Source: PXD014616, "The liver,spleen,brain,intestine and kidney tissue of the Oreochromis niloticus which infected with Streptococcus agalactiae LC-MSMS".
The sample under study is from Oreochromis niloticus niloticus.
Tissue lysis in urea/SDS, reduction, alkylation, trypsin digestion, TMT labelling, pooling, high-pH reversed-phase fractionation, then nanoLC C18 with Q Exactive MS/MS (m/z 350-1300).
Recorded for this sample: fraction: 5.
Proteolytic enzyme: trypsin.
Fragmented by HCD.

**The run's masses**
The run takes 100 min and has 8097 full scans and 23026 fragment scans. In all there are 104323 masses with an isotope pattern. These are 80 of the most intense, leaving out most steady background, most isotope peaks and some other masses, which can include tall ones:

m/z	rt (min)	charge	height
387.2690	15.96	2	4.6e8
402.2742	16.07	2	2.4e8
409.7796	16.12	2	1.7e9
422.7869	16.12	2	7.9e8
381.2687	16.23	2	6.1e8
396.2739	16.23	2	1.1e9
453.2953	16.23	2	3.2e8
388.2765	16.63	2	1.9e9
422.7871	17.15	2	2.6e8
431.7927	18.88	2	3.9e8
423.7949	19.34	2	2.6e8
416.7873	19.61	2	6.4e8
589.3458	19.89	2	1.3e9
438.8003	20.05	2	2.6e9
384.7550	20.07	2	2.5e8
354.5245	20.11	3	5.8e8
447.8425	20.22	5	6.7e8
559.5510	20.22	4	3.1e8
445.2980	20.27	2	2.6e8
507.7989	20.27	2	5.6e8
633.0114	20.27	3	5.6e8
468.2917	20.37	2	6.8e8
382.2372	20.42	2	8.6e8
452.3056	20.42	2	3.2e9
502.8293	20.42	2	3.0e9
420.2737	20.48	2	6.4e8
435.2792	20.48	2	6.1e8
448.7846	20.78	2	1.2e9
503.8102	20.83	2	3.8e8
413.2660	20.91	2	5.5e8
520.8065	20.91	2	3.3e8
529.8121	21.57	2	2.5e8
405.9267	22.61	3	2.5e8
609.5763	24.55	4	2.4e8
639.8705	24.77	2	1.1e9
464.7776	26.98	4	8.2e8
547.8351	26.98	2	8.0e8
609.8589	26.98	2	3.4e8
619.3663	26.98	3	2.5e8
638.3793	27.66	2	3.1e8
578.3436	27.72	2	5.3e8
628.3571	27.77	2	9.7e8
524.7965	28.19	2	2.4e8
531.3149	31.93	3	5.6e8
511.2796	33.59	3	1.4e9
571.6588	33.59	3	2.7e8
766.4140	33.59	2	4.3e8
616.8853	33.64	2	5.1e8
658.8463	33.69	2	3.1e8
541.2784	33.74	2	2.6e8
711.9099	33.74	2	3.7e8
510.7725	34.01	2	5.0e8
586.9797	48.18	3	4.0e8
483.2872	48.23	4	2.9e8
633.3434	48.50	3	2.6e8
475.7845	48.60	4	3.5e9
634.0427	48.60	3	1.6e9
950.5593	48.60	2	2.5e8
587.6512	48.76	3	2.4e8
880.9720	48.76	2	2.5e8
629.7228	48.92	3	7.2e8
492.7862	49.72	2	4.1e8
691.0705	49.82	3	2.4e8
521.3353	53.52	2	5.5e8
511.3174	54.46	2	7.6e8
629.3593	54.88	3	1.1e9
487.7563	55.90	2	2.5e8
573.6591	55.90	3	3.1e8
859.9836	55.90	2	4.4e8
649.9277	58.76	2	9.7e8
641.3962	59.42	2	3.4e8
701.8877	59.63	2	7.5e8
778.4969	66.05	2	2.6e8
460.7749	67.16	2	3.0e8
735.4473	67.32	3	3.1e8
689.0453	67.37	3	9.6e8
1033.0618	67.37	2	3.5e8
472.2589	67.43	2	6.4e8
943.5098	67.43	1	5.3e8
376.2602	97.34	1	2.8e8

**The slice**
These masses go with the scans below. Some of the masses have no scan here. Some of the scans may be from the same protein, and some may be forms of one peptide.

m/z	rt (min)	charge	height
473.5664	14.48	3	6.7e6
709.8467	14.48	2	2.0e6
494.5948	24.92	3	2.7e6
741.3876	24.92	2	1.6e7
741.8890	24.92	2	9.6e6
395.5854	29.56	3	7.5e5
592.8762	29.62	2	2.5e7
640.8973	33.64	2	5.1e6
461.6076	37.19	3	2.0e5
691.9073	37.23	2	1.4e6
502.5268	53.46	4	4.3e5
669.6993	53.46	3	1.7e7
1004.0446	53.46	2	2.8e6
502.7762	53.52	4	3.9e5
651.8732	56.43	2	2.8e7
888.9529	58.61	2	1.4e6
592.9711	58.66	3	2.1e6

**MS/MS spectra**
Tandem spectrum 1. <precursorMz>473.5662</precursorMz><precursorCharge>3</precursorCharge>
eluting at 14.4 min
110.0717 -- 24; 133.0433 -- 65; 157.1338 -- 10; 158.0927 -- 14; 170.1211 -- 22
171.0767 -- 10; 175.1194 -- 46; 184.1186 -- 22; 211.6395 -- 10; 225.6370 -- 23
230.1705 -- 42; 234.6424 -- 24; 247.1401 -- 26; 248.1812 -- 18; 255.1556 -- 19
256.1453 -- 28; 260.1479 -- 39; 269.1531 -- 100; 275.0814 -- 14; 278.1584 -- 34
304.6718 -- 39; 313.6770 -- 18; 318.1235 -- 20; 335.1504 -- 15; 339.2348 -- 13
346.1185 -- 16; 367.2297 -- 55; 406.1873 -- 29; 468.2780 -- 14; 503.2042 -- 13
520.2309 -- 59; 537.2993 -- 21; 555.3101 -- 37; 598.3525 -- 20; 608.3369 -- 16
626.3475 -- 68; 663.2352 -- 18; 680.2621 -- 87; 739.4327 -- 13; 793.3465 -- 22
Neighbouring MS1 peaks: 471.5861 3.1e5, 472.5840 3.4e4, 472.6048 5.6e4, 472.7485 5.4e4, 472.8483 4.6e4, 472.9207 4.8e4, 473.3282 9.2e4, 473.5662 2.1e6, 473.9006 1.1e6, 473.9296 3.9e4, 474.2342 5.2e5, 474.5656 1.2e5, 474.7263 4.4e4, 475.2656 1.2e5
Putative peptide: (+229.16)-HTSALC(+57.02)NAC(+57.02)R (0.99)
Source protein: Talin 1 (TLN1, I3K0F0)
Assignments: 269.15 -> b(3)-H2O++, 680.26 -> y(5), 626.35 -> b(4), 133.04 -> imm(C(cam)), 520.23 -> y(4), 367.23 -> b(1), 175.12 -> y(1), 230.17 -> tag ion, 304.67 -> b(4)-H2O++, 555.31 -> b(3), 278.16 -> b(3)++, 406.19 -> y(3), 234.64 -> b(2)++, 110.07 -> imm(H), 225.64 -> b(2)-H2O++, 793.35 -> y(6), 184.12 -> b(1)++, 537.30 -> b(3)-H2O, 318.12 -> y(2)-NH3, 598.35 -> a(4), 313.68 -> b(4)++, 663.24 -> y(5)-NH3, 346.12 -> int. C(+57.02)NA, 608.34 -> b(4)-H2O, 335.15 -> y(2), 158.09 -> y(1)-NH3, 275.08 -> int. C(+57.02)N, 468.28 -> b(2), 503.20 -> y(4)-NH3, 739.43 -> b(5), 339.23 -> a(1)

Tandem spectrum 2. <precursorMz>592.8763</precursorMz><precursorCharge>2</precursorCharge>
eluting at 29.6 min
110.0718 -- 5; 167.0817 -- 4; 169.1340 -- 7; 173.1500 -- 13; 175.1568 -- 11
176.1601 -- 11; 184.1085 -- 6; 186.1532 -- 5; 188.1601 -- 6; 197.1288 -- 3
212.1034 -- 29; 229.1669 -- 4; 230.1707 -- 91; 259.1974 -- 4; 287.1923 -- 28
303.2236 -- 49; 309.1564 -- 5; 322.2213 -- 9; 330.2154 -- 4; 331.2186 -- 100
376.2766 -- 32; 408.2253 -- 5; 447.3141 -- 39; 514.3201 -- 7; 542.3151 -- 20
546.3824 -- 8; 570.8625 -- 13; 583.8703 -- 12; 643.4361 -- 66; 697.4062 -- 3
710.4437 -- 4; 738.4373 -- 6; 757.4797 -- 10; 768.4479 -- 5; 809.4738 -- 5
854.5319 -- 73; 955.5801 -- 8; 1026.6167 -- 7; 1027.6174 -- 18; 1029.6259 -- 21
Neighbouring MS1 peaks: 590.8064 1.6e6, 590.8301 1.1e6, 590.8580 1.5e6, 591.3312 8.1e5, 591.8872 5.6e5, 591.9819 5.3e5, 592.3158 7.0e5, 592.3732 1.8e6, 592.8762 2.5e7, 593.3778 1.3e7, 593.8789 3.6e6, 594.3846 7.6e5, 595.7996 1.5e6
Putative peptide: (+229.16)-TPNPVAK(+229.16) (0.99)
Source protein: Talin 1 (TLN1, I3K0F0)
Assignments: 331.22 -> b(1), 230.17 -> tag ion, 854.53 -> y(6), 643.44 -> y(4), 303.22 -> a(1), 447.31 -> y(2), 376.28 -> y(1), 212.10 -> int. PN, 542.32 -> b(3), 583.87 -> precursor-H2O++, 757.48 -> y(5), 322.22 -> y(4)++, 546.38 -> y(3), 169.13 -> int. PV-CO, 514.32 -> a(3), 184.11 -> int. PN-CO, 738.44 -> b(5), 309.16 -> int. PNP, 809.47 -> b(6), 408.23 -> int. PNPV, 710.44 -> a(5), 197.13 -> int. PV

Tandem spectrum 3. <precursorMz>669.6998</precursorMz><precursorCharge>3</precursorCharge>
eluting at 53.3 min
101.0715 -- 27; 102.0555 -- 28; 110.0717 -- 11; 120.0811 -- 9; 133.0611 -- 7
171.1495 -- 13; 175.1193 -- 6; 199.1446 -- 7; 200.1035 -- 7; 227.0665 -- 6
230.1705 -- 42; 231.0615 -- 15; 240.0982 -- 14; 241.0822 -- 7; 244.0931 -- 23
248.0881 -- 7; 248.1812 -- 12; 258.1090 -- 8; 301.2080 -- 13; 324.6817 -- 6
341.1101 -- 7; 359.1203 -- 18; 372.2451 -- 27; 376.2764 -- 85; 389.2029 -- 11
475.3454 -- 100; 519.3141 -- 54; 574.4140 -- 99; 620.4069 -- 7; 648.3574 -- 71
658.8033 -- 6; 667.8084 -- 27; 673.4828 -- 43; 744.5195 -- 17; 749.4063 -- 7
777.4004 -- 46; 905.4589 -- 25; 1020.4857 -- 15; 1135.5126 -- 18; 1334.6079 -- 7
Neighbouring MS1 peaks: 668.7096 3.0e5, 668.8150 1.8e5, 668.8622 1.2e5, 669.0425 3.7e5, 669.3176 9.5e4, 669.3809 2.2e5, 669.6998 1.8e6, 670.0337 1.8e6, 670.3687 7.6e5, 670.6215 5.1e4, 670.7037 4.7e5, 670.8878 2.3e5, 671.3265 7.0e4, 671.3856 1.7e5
Putative peptide: (+229.16)-AAFEEQDDQAVVVK(+229.16) (0.99)
Source protein: Talin 1 (TLN1, I3K0F0)
Assignments: 475.35 -> y(2), 574.41 -> y(3), 376.28 -> y(1), 648.36 -> b(4), 519.31 -> b(3), 777.40 -> b(5), 673.48 -> y(4), 230.17 -> tag ion, 102.06 -> imm(E), 372.25 -> b(2), 101.07 -> imm(Q), 905.46 -> b(6), 244.09 -> int. QD, 1135.51 -> b(8), 359.12 -> int. QDD, 744.52 -> y(5), 231.06 -> int. DD, 1020.49 -> b(7), 240.10 -> int. EQ-H2O, 171.15 -> int. VV-CO, 301.21 -> b(1), 120.08 -> imm(F), 258.11 -> int. EQ, 200.10 -> int. QA, 749.41 -> a(5), 1334.61 -> b(10), 199.14 -> int. VV

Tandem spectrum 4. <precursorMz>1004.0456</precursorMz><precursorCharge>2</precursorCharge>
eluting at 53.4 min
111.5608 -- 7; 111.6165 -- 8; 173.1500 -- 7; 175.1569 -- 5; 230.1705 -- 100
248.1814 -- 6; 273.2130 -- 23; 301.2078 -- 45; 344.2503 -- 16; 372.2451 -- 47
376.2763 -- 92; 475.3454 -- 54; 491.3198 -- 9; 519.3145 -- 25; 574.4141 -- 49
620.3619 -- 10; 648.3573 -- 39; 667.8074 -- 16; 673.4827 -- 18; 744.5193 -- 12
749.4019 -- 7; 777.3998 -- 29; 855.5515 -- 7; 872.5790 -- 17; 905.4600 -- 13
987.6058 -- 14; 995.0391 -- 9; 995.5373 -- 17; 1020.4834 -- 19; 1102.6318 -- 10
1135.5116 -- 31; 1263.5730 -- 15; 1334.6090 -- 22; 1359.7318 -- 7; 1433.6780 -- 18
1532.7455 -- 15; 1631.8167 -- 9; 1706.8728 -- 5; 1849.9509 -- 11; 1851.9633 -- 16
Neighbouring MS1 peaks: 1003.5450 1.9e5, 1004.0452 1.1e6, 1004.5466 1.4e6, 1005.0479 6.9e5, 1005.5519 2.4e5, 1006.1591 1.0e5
Same neutral mass as scan 3, in a different charge state and at about the same time. Recurring here: scan 3's b(7), b(8), b(10), y(1), y(2), y(3), y(4) and y(5).
Putative peptide: (+229.16)-AAFEEQDDQAVVVK(+229.16) (0.99)
Source protein: Talin 1 (TLN1, I3K0F0)
Assignments: 230.17 -> tag ion, 376.28 -> y(1), 475.35 -> y(2), 574.41 -> y(3), 372.25 -> b(2), 301.21 -> b(1), 648.36 -> b(4), 1135.51 -> b(8), 777.40 -> b(5), 519.31 -> b(3), 273.21 -> a(1), 1334.61 -> b(10), 1020.48 -> b(7), 1433.68 -> b(11), 673.48 -> y(4), 872.58 -> y(6), 995.54 -> precursor-NH3++, 344.25 -> a(2), 1263.57 -> b(9), 1532.75 -> b(12), 987.61 -> y(7), 905.46 -> b(6), 744.52 -> y(5), 620.36 -> a(4), 1102.63 -> y(8), 491.32 -> a(3), 1631.82 -> b(13), 995.04 -> precursor-H2O++, 855.55 -> y(6)-NH3, 1359.73 -> y(10), 749.40 -> a(5), 1706.87 -> y(13)

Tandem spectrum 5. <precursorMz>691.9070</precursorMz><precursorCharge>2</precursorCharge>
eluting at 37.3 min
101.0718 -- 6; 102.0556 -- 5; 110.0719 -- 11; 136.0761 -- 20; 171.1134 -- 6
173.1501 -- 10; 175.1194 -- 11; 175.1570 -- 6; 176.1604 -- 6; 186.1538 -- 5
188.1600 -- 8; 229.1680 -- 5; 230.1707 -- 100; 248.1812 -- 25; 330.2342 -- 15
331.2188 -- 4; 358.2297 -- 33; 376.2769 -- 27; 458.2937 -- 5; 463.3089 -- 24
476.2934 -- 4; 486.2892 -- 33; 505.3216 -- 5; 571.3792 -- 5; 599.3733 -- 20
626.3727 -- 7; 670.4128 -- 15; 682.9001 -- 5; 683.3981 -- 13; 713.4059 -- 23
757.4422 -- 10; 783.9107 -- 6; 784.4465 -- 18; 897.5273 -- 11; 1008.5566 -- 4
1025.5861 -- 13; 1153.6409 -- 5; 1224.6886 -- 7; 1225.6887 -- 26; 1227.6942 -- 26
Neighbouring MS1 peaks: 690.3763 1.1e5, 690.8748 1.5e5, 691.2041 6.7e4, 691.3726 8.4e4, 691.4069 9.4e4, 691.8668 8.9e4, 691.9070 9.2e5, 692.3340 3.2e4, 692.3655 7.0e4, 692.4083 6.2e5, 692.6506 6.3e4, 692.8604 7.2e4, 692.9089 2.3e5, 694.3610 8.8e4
Putative peptide: (+229.16)-QQLASYSK(+229.16) (0.99)
Source protein: Talin 1 (TLN1, I3K0F0)
Assignments: 230.17 -> tag ion, 486.29 -> b(2), 358.23 -> b(1), 376.28 -> y(1), 463.31 -> y(2), 713.41 -> y(4), 599.37 -> b(3), 136.08 -> imm(Y), 784.45 -> y(5), 330.23 -> a(1), 670.41 -> b(4), 1025.59 -> y(7), 683.40 -> precursor-NH3++, 897.53 -> y(6), 757.44 -> b(5), 626.37 -> y(3), 101.07 -> imm(Q), 571.38 -> a(3), 682.90 -> precursor-H2O++, 458.29 -> a(2), 1008.56 -> y(7)-NH3

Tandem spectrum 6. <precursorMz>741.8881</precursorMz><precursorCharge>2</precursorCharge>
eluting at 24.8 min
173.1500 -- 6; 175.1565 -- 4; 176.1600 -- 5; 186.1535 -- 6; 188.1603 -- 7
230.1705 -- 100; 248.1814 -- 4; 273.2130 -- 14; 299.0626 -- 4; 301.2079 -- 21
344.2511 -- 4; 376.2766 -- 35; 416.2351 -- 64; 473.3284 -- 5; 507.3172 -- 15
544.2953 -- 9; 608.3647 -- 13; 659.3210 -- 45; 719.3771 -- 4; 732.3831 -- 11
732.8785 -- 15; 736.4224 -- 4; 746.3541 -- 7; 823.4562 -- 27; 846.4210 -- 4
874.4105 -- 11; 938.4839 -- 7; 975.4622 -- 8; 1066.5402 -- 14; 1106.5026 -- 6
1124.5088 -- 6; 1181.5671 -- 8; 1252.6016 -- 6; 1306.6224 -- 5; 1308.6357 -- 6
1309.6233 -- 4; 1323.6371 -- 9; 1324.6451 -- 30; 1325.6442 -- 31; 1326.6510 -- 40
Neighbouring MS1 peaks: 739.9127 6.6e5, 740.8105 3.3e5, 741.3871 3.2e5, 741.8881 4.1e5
Putative peptide: (+229.16)-ADQDSQTMK(+229.16) at M+1 (0.99)
Source protein: Talin 1 (TLN1, I3K0F0)
Assignments: 230.17 -> tag ion, 416.24 -> b(2), 659.32 -> b(4), 376.28 -> y(1), 823.46 -> y(5), 301.21 -> b(1), 732.88 -> precursor-NH3++, 507.32 -> y(2), 273.21 -> a(1), 1066.54 -> y(7), 608.36 -> y(3), 732.38 -> precursor-H2O++, 874.41 -> b(6), 544.30 -> b(3), 1181.57 -> y(8), 975.46 -> b(7), 746.35 -> b(5), 938.48 -> y(6), 1106.50 -> b(8), 736.42 -> y(4), 846.42 -> a(6)

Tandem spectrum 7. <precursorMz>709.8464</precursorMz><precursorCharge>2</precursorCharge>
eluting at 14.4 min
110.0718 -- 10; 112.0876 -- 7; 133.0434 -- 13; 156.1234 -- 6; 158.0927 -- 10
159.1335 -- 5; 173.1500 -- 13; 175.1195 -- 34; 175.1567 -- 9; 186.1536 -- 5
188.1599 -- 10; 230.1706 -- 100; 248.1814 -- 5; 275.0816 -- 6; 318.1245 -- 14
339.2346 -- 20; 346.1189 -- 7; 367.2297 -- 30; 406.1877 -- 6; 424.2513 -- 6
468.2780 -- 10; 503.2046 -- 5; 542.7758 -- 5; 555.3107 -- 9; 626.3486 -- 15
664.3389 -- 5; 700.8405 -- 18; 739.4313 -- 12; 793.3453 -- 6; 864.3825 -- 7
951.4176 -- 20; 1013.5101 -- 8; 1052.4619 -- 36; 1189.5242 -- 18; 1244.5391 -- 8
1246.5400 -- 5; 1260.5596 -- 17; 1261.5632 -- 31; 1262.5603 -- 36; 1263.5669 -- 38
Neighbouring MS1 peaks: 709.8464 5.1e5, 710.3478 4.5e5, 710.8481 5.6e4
Same neutral mass as scan 1, in a different charge state and at about the same time. Recurring here: that scan's b(1), b(2), b(3), b(4), b(5), y(1), y(3) and y(6).
Putative peptide: (+229.16)-HTSALC(+57.02)NAC(+57.02)R (0.99)
Source protein: Talin 1 (TLN1, I3K0F0)
Assignments: 230.17 -> tag ion, 1052.46 -> y(9), 175.12 -> y(1), 367.23 -> b(1), 339.23 -> a(1), 951.42 -> y(8), 700.84 -> precursor-H2O++, 626.35 -> b(4), 318.12 -> y(2)-NH3, 133.04 -> imm(C(cam)), 739.43 -> b(5), 110.07 -> imm(H), 158.09 -> y(1)-NH3, 468.28 -> b(2), 555.31 -> b(3), 1013.51 -> b(7), 864.38 -> y(7), 112.09 -> imm(R-NH3), 346.12 -> int. C(+57.02)NA, 275.08 -> int. C(+57.02)N, 406.19 -> y(3), 793.35 -> y(6), 503.20 -> y(4)-NH3, 542.78 -> b(8)++

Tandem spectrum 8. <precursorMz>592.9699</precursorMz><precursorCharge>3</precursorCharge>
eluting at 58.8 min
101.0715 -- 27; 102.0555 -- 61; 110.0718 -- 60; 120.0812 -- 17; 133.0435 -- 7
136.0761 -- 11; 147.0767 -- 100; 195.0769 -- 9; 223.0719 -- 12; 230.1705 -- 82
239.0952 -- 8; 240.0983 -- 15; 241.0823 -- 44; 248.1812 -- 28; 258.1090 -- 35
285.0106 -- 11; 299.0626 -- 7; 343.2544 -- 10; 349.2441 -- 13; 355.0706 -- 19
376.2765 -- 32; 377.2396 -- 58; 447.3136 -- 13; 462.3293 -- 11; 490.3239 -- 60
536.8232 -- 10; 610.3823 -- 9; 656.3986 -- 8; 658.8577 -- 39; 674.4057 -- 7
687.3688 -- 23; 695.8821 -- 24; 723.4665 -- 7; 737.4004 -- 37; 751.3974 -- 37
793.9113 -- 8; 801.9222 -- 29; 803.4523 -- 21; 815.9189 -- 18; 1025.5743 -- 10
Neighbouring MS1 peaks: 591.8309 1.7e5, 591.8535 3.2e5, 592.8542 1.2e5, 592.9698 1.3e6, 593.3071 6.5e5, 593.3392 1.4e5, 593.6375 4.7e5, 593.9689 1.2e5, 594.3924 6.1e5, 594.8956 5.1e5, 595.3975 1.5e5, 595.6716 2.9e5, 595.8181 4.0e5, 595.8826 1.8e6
Putative peptide: (+229.16)-FLPSELREDGQEQ (0.99)
Source protein: Talin 1 (TLN1, I3K0F0)
Assignments: 147.08 -> y(1), 230.17 -> tag ion, 102.06 -> imm(E), 490.32 -> b(2), 377.24 -> b(1), 658.86 -> b(9)++, 751.40 -> b(11)++, 258.11 -> y(2)-H2O, 101.07 -> imm(Q), 687.37 -> b(10)++, 803.45 -> b(5), 815.92 -> b(12)++, 120.08 -> imm(F), 349.24 -> a(1), 462.33 -> a(2), 536.82 -> b(7)++, 656.40 -> b(4)-H2O, 674.41 -> b(4)

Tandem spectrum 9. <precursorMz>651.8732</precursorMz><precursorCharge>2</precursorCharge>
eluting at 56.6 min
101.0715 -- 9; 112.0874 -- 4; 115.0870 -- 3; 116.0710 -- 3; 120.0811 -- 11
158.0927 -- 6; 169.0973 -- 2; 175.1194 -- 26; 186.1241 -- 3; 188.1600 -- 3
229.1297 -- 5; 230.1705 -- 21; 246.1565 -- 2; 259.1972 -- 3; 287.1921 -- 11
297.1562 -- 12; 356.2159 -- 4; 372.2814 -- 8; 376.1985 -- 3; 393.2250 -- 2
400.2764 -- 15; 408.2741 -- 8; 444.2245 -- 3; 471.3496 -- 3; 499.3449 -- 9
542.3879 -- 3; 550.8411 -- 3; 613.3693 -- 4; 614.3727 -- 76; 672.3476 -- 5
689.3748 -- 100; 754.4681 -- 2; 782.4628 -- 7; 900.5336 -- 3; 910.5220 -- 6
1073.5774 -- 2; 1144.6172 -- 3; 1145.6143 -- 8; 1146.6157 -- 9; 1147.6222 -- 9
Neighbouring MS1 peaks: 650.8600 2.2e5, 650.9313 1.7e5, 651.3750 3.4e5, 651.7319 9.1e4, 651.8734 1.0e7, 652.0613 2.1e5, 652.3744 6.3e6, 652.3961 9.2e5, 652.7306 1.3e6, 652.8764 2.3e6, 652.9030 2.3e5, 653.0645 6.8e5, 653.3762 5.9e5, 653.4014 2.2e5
Putative peptide: (+229.16)-GLVDPAQFAR (0.99)
Source protein: Talin 1 (TLN1, I3K0F0)
Assignments: 689.37 -> y(6), 614.37 -> b(4), 175.12 -> y(1), 230.17 -> tag ion, 400.28 -> b(2), 297.16 -> int. PAQ, 287.19 -> b(1), 120.08 -> imm(F), 101.07 -> imm(Q), 499.34 -> b(3), 372.28 -> a(2), 782.46 -> b(6), 158.09 -> y(1)-NH3, 910.52 -> b(7), 672.35 -> y(6)-NH3, 229.13 -> y(2)-NH3, 112.09 -> imm(R-NH3), 376.20 -> y(3)-NH3, 259.20 -> a(1), 471.35 -> a(3), 444.22 -> int. PAQF, 393.23 -> y(3), 246.16 -> y(2), 754.47 -> a(6), 169.10 -> int. PA

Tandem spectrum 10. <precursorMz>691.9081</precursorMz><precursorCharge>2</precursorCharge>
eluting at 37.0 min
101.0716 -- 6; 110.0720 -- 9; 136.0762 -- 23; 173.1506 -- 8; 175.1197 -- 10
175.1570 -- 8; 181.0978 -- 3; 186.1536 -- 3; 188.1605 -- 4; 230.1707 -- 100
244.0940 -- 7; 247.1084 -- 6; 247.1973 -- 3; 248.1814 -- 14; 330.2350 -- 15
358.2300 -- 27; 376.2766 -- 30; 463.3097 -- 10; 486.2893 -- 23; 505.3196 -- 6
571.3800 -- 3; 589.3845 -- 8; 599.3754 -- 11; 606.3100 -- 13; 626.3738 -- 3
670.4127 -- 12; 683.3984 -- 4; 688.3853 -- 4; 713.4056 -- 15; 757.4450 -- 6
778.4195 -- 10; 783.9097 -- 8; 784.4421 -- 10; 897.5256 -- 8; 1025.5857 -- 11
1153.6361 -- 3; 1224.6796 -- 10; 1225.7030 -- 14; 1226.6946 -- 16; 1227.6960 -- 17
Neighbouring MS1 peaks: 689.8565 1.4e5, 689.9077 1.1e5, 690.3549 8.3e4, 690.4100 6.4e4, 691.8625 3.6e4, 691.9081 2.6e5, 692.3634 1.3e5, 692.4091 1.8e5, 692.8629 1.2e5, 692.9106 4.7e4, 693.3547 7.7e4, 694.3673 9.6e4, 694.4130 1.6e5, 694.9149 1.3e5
Same precursor as scan 5 and at about the same time. Shared peaks include scan 5's b(5), y(1), y(2), y(3), y(4), y(5), y(6) and y(7).
Putative peptide: (+229.16)-QQLASYSK(+229.16) (0.99)
Source protein: Talin 1 (TLN1, I3K0F0)
Assignments: 230.17 -> tag ion, 376.28 -> y(1), 358.23 -> b(1), 486.29 -> b(2), 136.08 -> imm(Y), 713.41 -> y(4), 330.24 -> a(1), 670.41 -> b(4), 599.38 -> b(3), 1025.59 -> y(7), 784.44 -> y(5), 463.31 -> y(2), 897.53 -> y(6), 757.45 -> b(5), 101.07 -> imm(Q), 683.40 -> precursor-NH3++, 571.38 -> a(3), 626.37 -> y(3)

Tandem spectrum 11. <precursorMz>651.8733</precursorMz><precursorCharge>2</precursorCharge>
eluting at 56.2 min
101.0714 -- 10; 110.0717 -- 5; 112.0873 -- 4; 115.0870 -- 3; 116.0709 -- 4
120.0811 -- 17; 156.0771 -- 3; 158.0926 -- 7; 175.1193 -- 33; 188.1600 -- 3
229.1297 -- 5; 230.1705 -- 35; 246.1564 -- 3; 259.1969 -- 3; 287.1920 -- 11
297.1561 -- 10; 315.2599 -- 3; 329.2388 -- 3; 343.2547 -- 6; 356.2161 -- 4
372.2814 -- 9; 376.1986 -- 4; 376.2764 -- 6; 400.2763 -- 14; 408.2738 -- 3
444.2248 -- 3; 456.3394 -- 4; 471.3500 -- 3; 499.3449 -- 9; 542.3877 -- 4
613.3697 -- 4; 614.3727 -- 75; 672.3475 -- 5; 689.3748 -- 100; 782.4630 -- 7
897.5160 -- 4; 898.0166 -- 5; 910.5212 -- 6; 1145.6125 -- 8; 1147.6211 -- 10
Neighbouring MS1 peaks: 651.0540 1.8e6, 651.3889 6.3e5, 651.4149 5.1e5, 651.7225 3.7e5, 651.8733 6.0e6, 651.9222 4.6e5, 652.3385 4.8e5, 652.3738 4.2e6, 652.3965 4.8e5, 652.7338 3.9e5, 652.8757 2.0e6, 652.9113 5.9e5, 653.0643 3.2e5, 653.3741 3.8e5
The same precursor as scan 9 and at about the same time. The peaks in common include that scan's b(2), b(3), b(4), b(6), b(7), y(1), y(2) and y(6).
Putative peptide: (+229.16)-GLVDPAQFAR (0.99)
Source protein: Talin 1 (TLN1, I3K0F0)
Assignments: 689.37 -> y(6), 614.37 -> b(4), 230.17 -> tag ion, 175.12 -> y(1), 120.08 -> imm(F), 400.28 -> b(2), 287.19 -> b(1), 297.16 -> int. PAQ, 101.07 -> imm(Q), 499.34 -> b(3), 372.28 -> a(2), 158.09 -> y(1)-NH3, 782.46 -> b(6), 910.52 -> b(7), 229.13 -> y(2)-NH3, 672.35 -> y(6)-NH3, 112.09 -> imm(R-NH3), 376.20 -> y(3)-NH3, 444.22 -> int. PAQF, 471.35 -> a(3), 259.20 -> a(1), 246.16 -> y(2)

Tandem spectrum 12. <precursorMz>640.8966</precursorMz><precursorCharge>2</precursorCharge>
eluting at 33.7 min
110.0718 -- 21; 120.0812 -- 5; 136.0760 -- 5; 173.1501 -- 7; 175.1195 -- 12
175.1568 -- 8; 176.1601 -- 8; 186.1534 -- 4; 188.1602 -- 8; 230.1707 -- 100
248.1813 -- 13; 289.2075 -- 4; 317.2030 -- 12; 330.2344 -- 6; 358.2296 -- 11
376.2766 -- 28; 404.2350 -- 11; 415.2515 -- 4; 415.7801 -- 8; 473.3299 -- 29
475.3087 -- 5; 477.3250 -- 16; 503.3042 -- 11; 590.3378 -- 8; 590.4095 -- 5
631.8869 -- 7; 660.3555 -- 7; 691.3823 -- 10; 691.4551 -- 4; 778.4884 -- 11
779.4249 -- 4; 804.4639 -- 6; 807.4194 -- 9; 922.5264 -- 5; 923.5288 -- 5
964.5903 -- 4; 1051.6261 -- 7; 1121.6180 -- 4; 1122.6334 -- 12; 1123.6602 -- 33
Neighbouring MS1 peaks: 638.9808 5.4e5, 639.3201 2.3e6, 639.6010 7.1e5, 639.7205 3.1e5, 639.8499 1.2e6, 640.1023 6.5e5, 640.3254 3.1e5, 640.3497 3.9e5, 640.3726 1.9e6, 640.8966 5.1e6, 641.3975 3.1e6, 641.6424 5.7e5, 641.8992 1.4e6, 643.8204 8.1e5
Putative peptide: (+229.16)-SSVSTITK(+229.16) (0.99)
Source protein: Talin 1 (TLN1, I3K0F0)
Assignments: 230.17 -> tag ion, 376.28 -> y(1), 477.33 -> y(2), 317.20 -> b(1), 778.49 -> y(5), 503.30 -> b(3), 404.24 -> b(2), 691.38 -> b(5), 590.34 -> b(4), 631.89 -> precursor-H2O++, 804.46 -> b(6), 475.31 -> a(3), 590.41 -> y(3), 289.21 -> a(1), 964.59 -> y(7), 691.46 -> y(4)

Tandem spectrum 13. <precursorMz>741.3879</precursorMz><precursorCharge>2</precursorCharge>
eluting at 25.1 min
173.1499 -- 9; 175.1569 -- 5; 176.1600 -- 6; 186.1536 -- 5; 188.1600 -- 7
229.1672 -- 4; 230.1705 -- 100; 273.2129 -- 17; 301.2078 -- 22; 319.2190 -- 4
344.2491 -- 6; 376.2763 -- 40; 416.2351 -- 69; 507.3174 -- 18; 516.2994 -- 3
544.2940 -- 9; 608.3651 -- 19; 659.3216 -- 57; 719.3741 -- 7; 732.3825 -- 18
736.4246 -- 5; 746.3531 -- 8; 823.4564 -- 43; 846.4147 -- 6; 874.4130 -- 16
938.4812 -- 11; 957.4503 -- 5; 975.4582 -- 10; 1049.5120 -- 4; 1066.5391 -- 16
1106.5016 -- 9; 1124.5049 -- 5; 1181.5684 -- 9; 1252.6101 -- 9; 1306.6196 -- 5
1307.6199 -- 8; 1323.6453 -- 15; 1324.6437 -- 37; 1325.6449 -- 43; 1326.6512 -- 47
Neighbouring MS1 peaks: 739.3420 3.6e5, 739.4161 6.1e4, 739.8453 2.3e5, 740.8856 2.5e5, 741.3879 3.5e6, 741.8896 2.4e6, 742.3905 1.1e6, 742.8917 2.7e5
Putative peptide: (+229.16)-ADQDSQTMK(+229.16) (0.99)
Source protein: Talin 1 (TLN1, I3K0F0)
Assignments: 230.17 -> tag ion, 416.24 -> b(2), 659.32 -> b(4), 823.46 -> y(5), 376.28 -> y(1), 301.21 -> b(1), 608.37 -> y(3), 732.38 -> precursor-H2O++, 507.32 -> y(2), 273.21 -> a(1), 874.41 -> b(6), 1066.54 -> y(7), 938.48 -> y(6), 975.46 -> b(7), 1106.50 -> b(8), 1181.57 -> y(8), 544.29 -> b(3), 746.35 -> b(5), 846.41 -> a(6), 957.45 -> b(7)-H2O, 736.42 -> y(4), 1049.51 -> y(7)-NH3, 516.30 -> a(3)

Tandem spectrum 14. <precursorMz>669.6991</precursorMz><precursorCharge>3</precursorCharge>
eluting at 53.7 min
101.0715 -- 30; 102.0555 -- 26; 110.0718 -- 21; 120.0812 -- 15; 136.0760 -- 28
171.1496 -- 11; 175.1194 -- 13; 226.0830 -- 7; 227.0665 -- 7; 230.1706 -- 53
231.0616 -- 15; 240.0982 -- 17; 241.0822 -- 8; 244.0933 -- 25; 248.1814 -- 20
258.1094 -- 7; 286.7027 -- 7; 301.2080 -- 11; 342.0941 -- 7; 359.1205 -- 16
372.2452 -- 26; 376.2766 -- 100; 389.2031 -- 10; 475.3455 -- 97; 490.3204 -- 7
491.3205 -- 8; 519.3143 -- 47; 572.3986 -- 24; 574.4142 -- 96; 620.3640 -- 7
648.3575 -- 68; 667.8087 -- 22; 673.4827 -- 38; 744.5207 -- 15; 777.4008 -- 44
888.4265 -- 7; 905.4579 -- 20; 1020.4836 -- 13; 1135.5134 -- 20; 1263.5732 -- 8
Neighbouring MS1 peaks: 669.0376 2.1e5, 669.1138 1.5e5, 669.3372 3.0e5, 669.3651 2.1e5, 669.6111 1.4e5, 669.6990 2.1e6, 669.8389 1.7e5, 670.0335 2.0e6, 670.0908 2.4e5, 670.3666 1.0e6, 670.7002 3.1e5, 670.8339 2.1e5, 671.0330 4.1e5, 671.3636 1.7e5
The same neutral mass as scan 4, in a different charge state and at about the same time. Shared peaks include that scan's b(7), b(8), b(9), y(1), y(2), y(3), y(4) and y(5).
Putative peptide: (+229.16)-AAFEEQDDQAVVVK(+229.16) (0.99)
Source protein: Talin 1 (TLN1, I3K0F0)
Assignments: 376.28 -> y(1), 475.35 -> y(2), 574.41 -> y(3), 648.36 -> b(4), 230.17 -> tag ion, 519.31 -> b(3), 777.40 -> b(5), 673.48 -> y(4), 101.07 -> imm(Q), 102.06 -> imm(E), 372.25 -> b(2), 244.09 -> int. QD, 1135.51 -> b(8), 905.46 -> b(6), 240.10 -> int. EQ-H2O, 359.12 -> int. QDD, 744.52 -> y(5), 120.08 -> imm(F), 231.06 -> int. DD, 1020.48 -> b(7), 301.21 -> b(1), 1263.57 -> b(9), 491.32 -> a(3), 258.11 -> int. EQ, 888.43 -> b(6)-NH3, 620.36 -> a(4)

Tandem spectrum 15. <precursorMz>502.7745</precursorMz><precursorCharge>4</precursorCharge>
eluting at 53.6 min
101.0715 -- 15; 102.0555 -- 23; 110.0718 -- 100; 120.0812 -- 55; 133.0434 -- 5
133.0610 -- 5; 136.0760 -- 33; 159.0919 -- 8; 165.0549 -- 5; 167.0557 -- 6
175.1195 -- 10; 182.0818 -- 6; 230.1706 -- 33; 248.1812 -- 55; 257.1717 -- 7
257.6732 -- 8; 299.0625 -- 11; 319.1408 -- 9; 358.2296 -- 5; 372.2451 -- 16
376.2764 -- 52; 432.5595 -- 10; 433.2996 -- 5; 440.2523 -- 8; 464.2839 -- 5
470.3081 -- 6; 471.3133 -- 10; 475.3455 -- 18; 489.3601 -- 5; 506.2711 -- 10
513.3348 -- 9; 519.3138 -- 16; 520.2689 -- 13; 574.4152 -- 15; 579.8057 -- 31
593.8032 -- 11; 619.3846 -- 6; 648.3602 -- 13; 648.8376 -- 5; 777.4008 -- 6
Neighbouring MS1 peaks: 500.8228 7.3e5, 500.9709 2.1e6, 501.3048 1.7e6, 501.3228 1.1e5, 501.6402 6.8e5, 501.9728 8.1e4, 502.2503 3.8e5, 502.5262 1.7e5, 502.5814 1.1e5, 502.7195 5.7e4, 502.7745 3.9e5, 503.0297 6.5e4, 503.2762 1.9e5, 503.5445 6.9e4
Putative peptide: (+229.16)-AAFEEQDDQAVVVK(+229.16) at M+1 (0.55); alternatively (+229.16)-AAFEEQDDQ(+0.98)AVVVK(+229.16) (0.20); alternatively (+229.16)-AAFEEQ(+0.98)DDQAVVVK(+229.16) (0.15)
The extra dalton could be deamidation or an isotope peak.
Source protein: Talin 1 (TLN1, I3K0F0)
Assignments for the first candidate: 120.08 -> imm(F), 376.28 -> y(1), 230.17 -> tag ion, 102.06 -> imm(E), 475.35 -> y(2), 519.31 -> b(3), 372.25 -> b(2), 101.07 -> imm(Q), 574.42 -> y(3), 648.36 -> b(4), 777.40 -> b(5)

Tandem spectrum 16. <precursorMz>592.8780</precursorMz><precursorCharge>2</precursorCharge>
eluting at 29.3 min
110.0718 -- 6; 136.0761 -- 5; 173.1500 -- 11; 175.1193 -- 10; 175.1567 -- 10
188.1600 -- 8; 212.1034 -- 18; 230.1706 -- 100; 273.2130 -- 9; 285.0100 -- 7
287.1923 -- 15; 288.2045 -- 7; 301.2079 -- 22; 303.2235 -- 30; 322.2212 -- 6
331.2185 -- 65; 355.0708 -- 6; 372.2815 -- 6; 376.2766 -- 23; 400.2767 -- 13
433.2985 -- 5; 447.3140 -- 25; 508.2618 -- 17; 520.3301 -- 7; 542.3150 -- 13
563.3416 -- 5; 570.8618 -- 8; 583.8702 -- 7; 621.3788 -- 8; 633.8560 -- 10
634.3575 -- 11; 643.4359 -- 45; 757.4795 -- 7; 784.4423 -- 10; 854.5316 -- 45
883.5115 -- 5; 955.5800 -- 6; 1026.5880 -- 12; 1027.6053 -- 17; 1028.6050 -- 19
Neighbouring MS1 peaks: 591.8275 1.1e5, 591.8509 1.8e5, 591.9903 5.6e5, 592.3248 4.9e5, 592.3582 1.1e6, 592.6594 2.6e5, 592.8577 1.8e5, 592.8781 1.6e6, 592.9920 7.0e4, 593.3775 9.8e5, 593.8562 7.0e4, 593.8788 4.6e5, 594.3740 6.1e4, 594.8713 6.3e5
The same precursor as scan 2 and at about the same time. Shared peaks include that scan's b(1), b(3), y(1), y(2), y(4), y(4)++, y(5) and y(6).
Putative peptide: (+229.16)-TPNPVAK(+229.16) (0.99)
Source protein: Talin 1 (TLN1, I3K0F0)
Assignments: 230.17 -> tag ion, 331.22 -> b(1), 643.44 -> y(4), 854.53 -> y(6), 303.22 -> a(1), 447.31 -> y(2), 376.28 -> y(1), 212.10 -> int. PN, 542.32 -> b(3), 400.28 -> a(2), 583.87 -> precursor-H2O++, 757.48 -> y(5), 322.22 -> y(4)++
Likely co-fragmented peptide: (+229.16)-AVYTSGK(+229.16) (2+, m/z 592.36): 433.30 -> y(2), 520.33 -> y(3), 563.34 -> b(3), 621.38 -> y(4), 784.44 -> y(5), 883.51 -> y(6)

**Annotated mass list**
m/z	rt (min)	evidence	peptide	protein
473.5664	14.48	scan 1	(+229.16)-HTSALC(+57.02)NAC(+57.02)R	TLN1
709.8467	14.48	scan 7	(+229.16)-HTSALC(+57.02)NAC(+57.02)R	TLN1
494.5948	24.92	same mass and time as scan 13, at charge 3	(+229.16)-ADQDSQTMK(+229.16)	TLN1
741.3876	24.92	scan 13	(+229.16)-ADQDSQTMK(+229.16)	TLN1
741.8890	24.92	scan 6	(+229.16)-ADQDSQTMK(+229.16) at M+1	TLN1
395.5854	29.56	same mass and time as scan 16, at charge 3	(+229.16)-TPNPVAK(+229.16)	TLN1
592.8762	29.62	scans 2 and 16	(+229.16)-TPNPVAK(+229.16)	TLN1
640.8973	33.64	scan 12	(+229.16)-SSVSTITK(+229.16)	TLN1
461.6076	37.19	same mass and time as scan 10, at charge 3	(+229.16)-QQLASYSK(+229.16)	TLN1
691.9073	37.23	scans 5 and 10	(+229.16)-QQLASYSK(+229.16)	TLN1
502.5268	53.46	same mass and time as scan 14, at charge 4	(+229.16)-AAFEEQDDQAVVVK(+229.16)	TLN1
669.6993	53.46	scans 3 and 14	(+229.16)-AAFEEQDDQAVVVK(+229.16)	TLN1
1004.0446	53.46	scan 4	(+229.16)-AAFEEQDDQAVVVK(+229.16)	TLN1
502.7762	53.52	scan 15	(+229.16)-AAFEEQDDQAVVVK(+229.16) at M+1 (uncertain)	TLN1
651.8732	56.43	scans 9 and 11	(+229.16)-GLVDPAQFAR	TLN1
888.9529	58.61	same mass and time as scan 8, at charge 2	(+229.16)-FLPSELREDGQEQ	TLN1
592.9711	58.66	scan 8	(+229.16)-FLPSELREDGQEQ	TLN1

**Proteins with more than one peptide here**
- Scans 1, 2, 3, 4, 5, 6, 7, 8, 9, 10, 11, 12, 13, 14, 15 and 16: 8 peptides of Talin 1 (TLN1, I3K0F0). These scans cover residues 1468-1477, 1509-1518, 1524-1530, 2057-2064, 2274-2281, 2453-2461, 2484-2497 and 2538-2550 of its 2550 residues.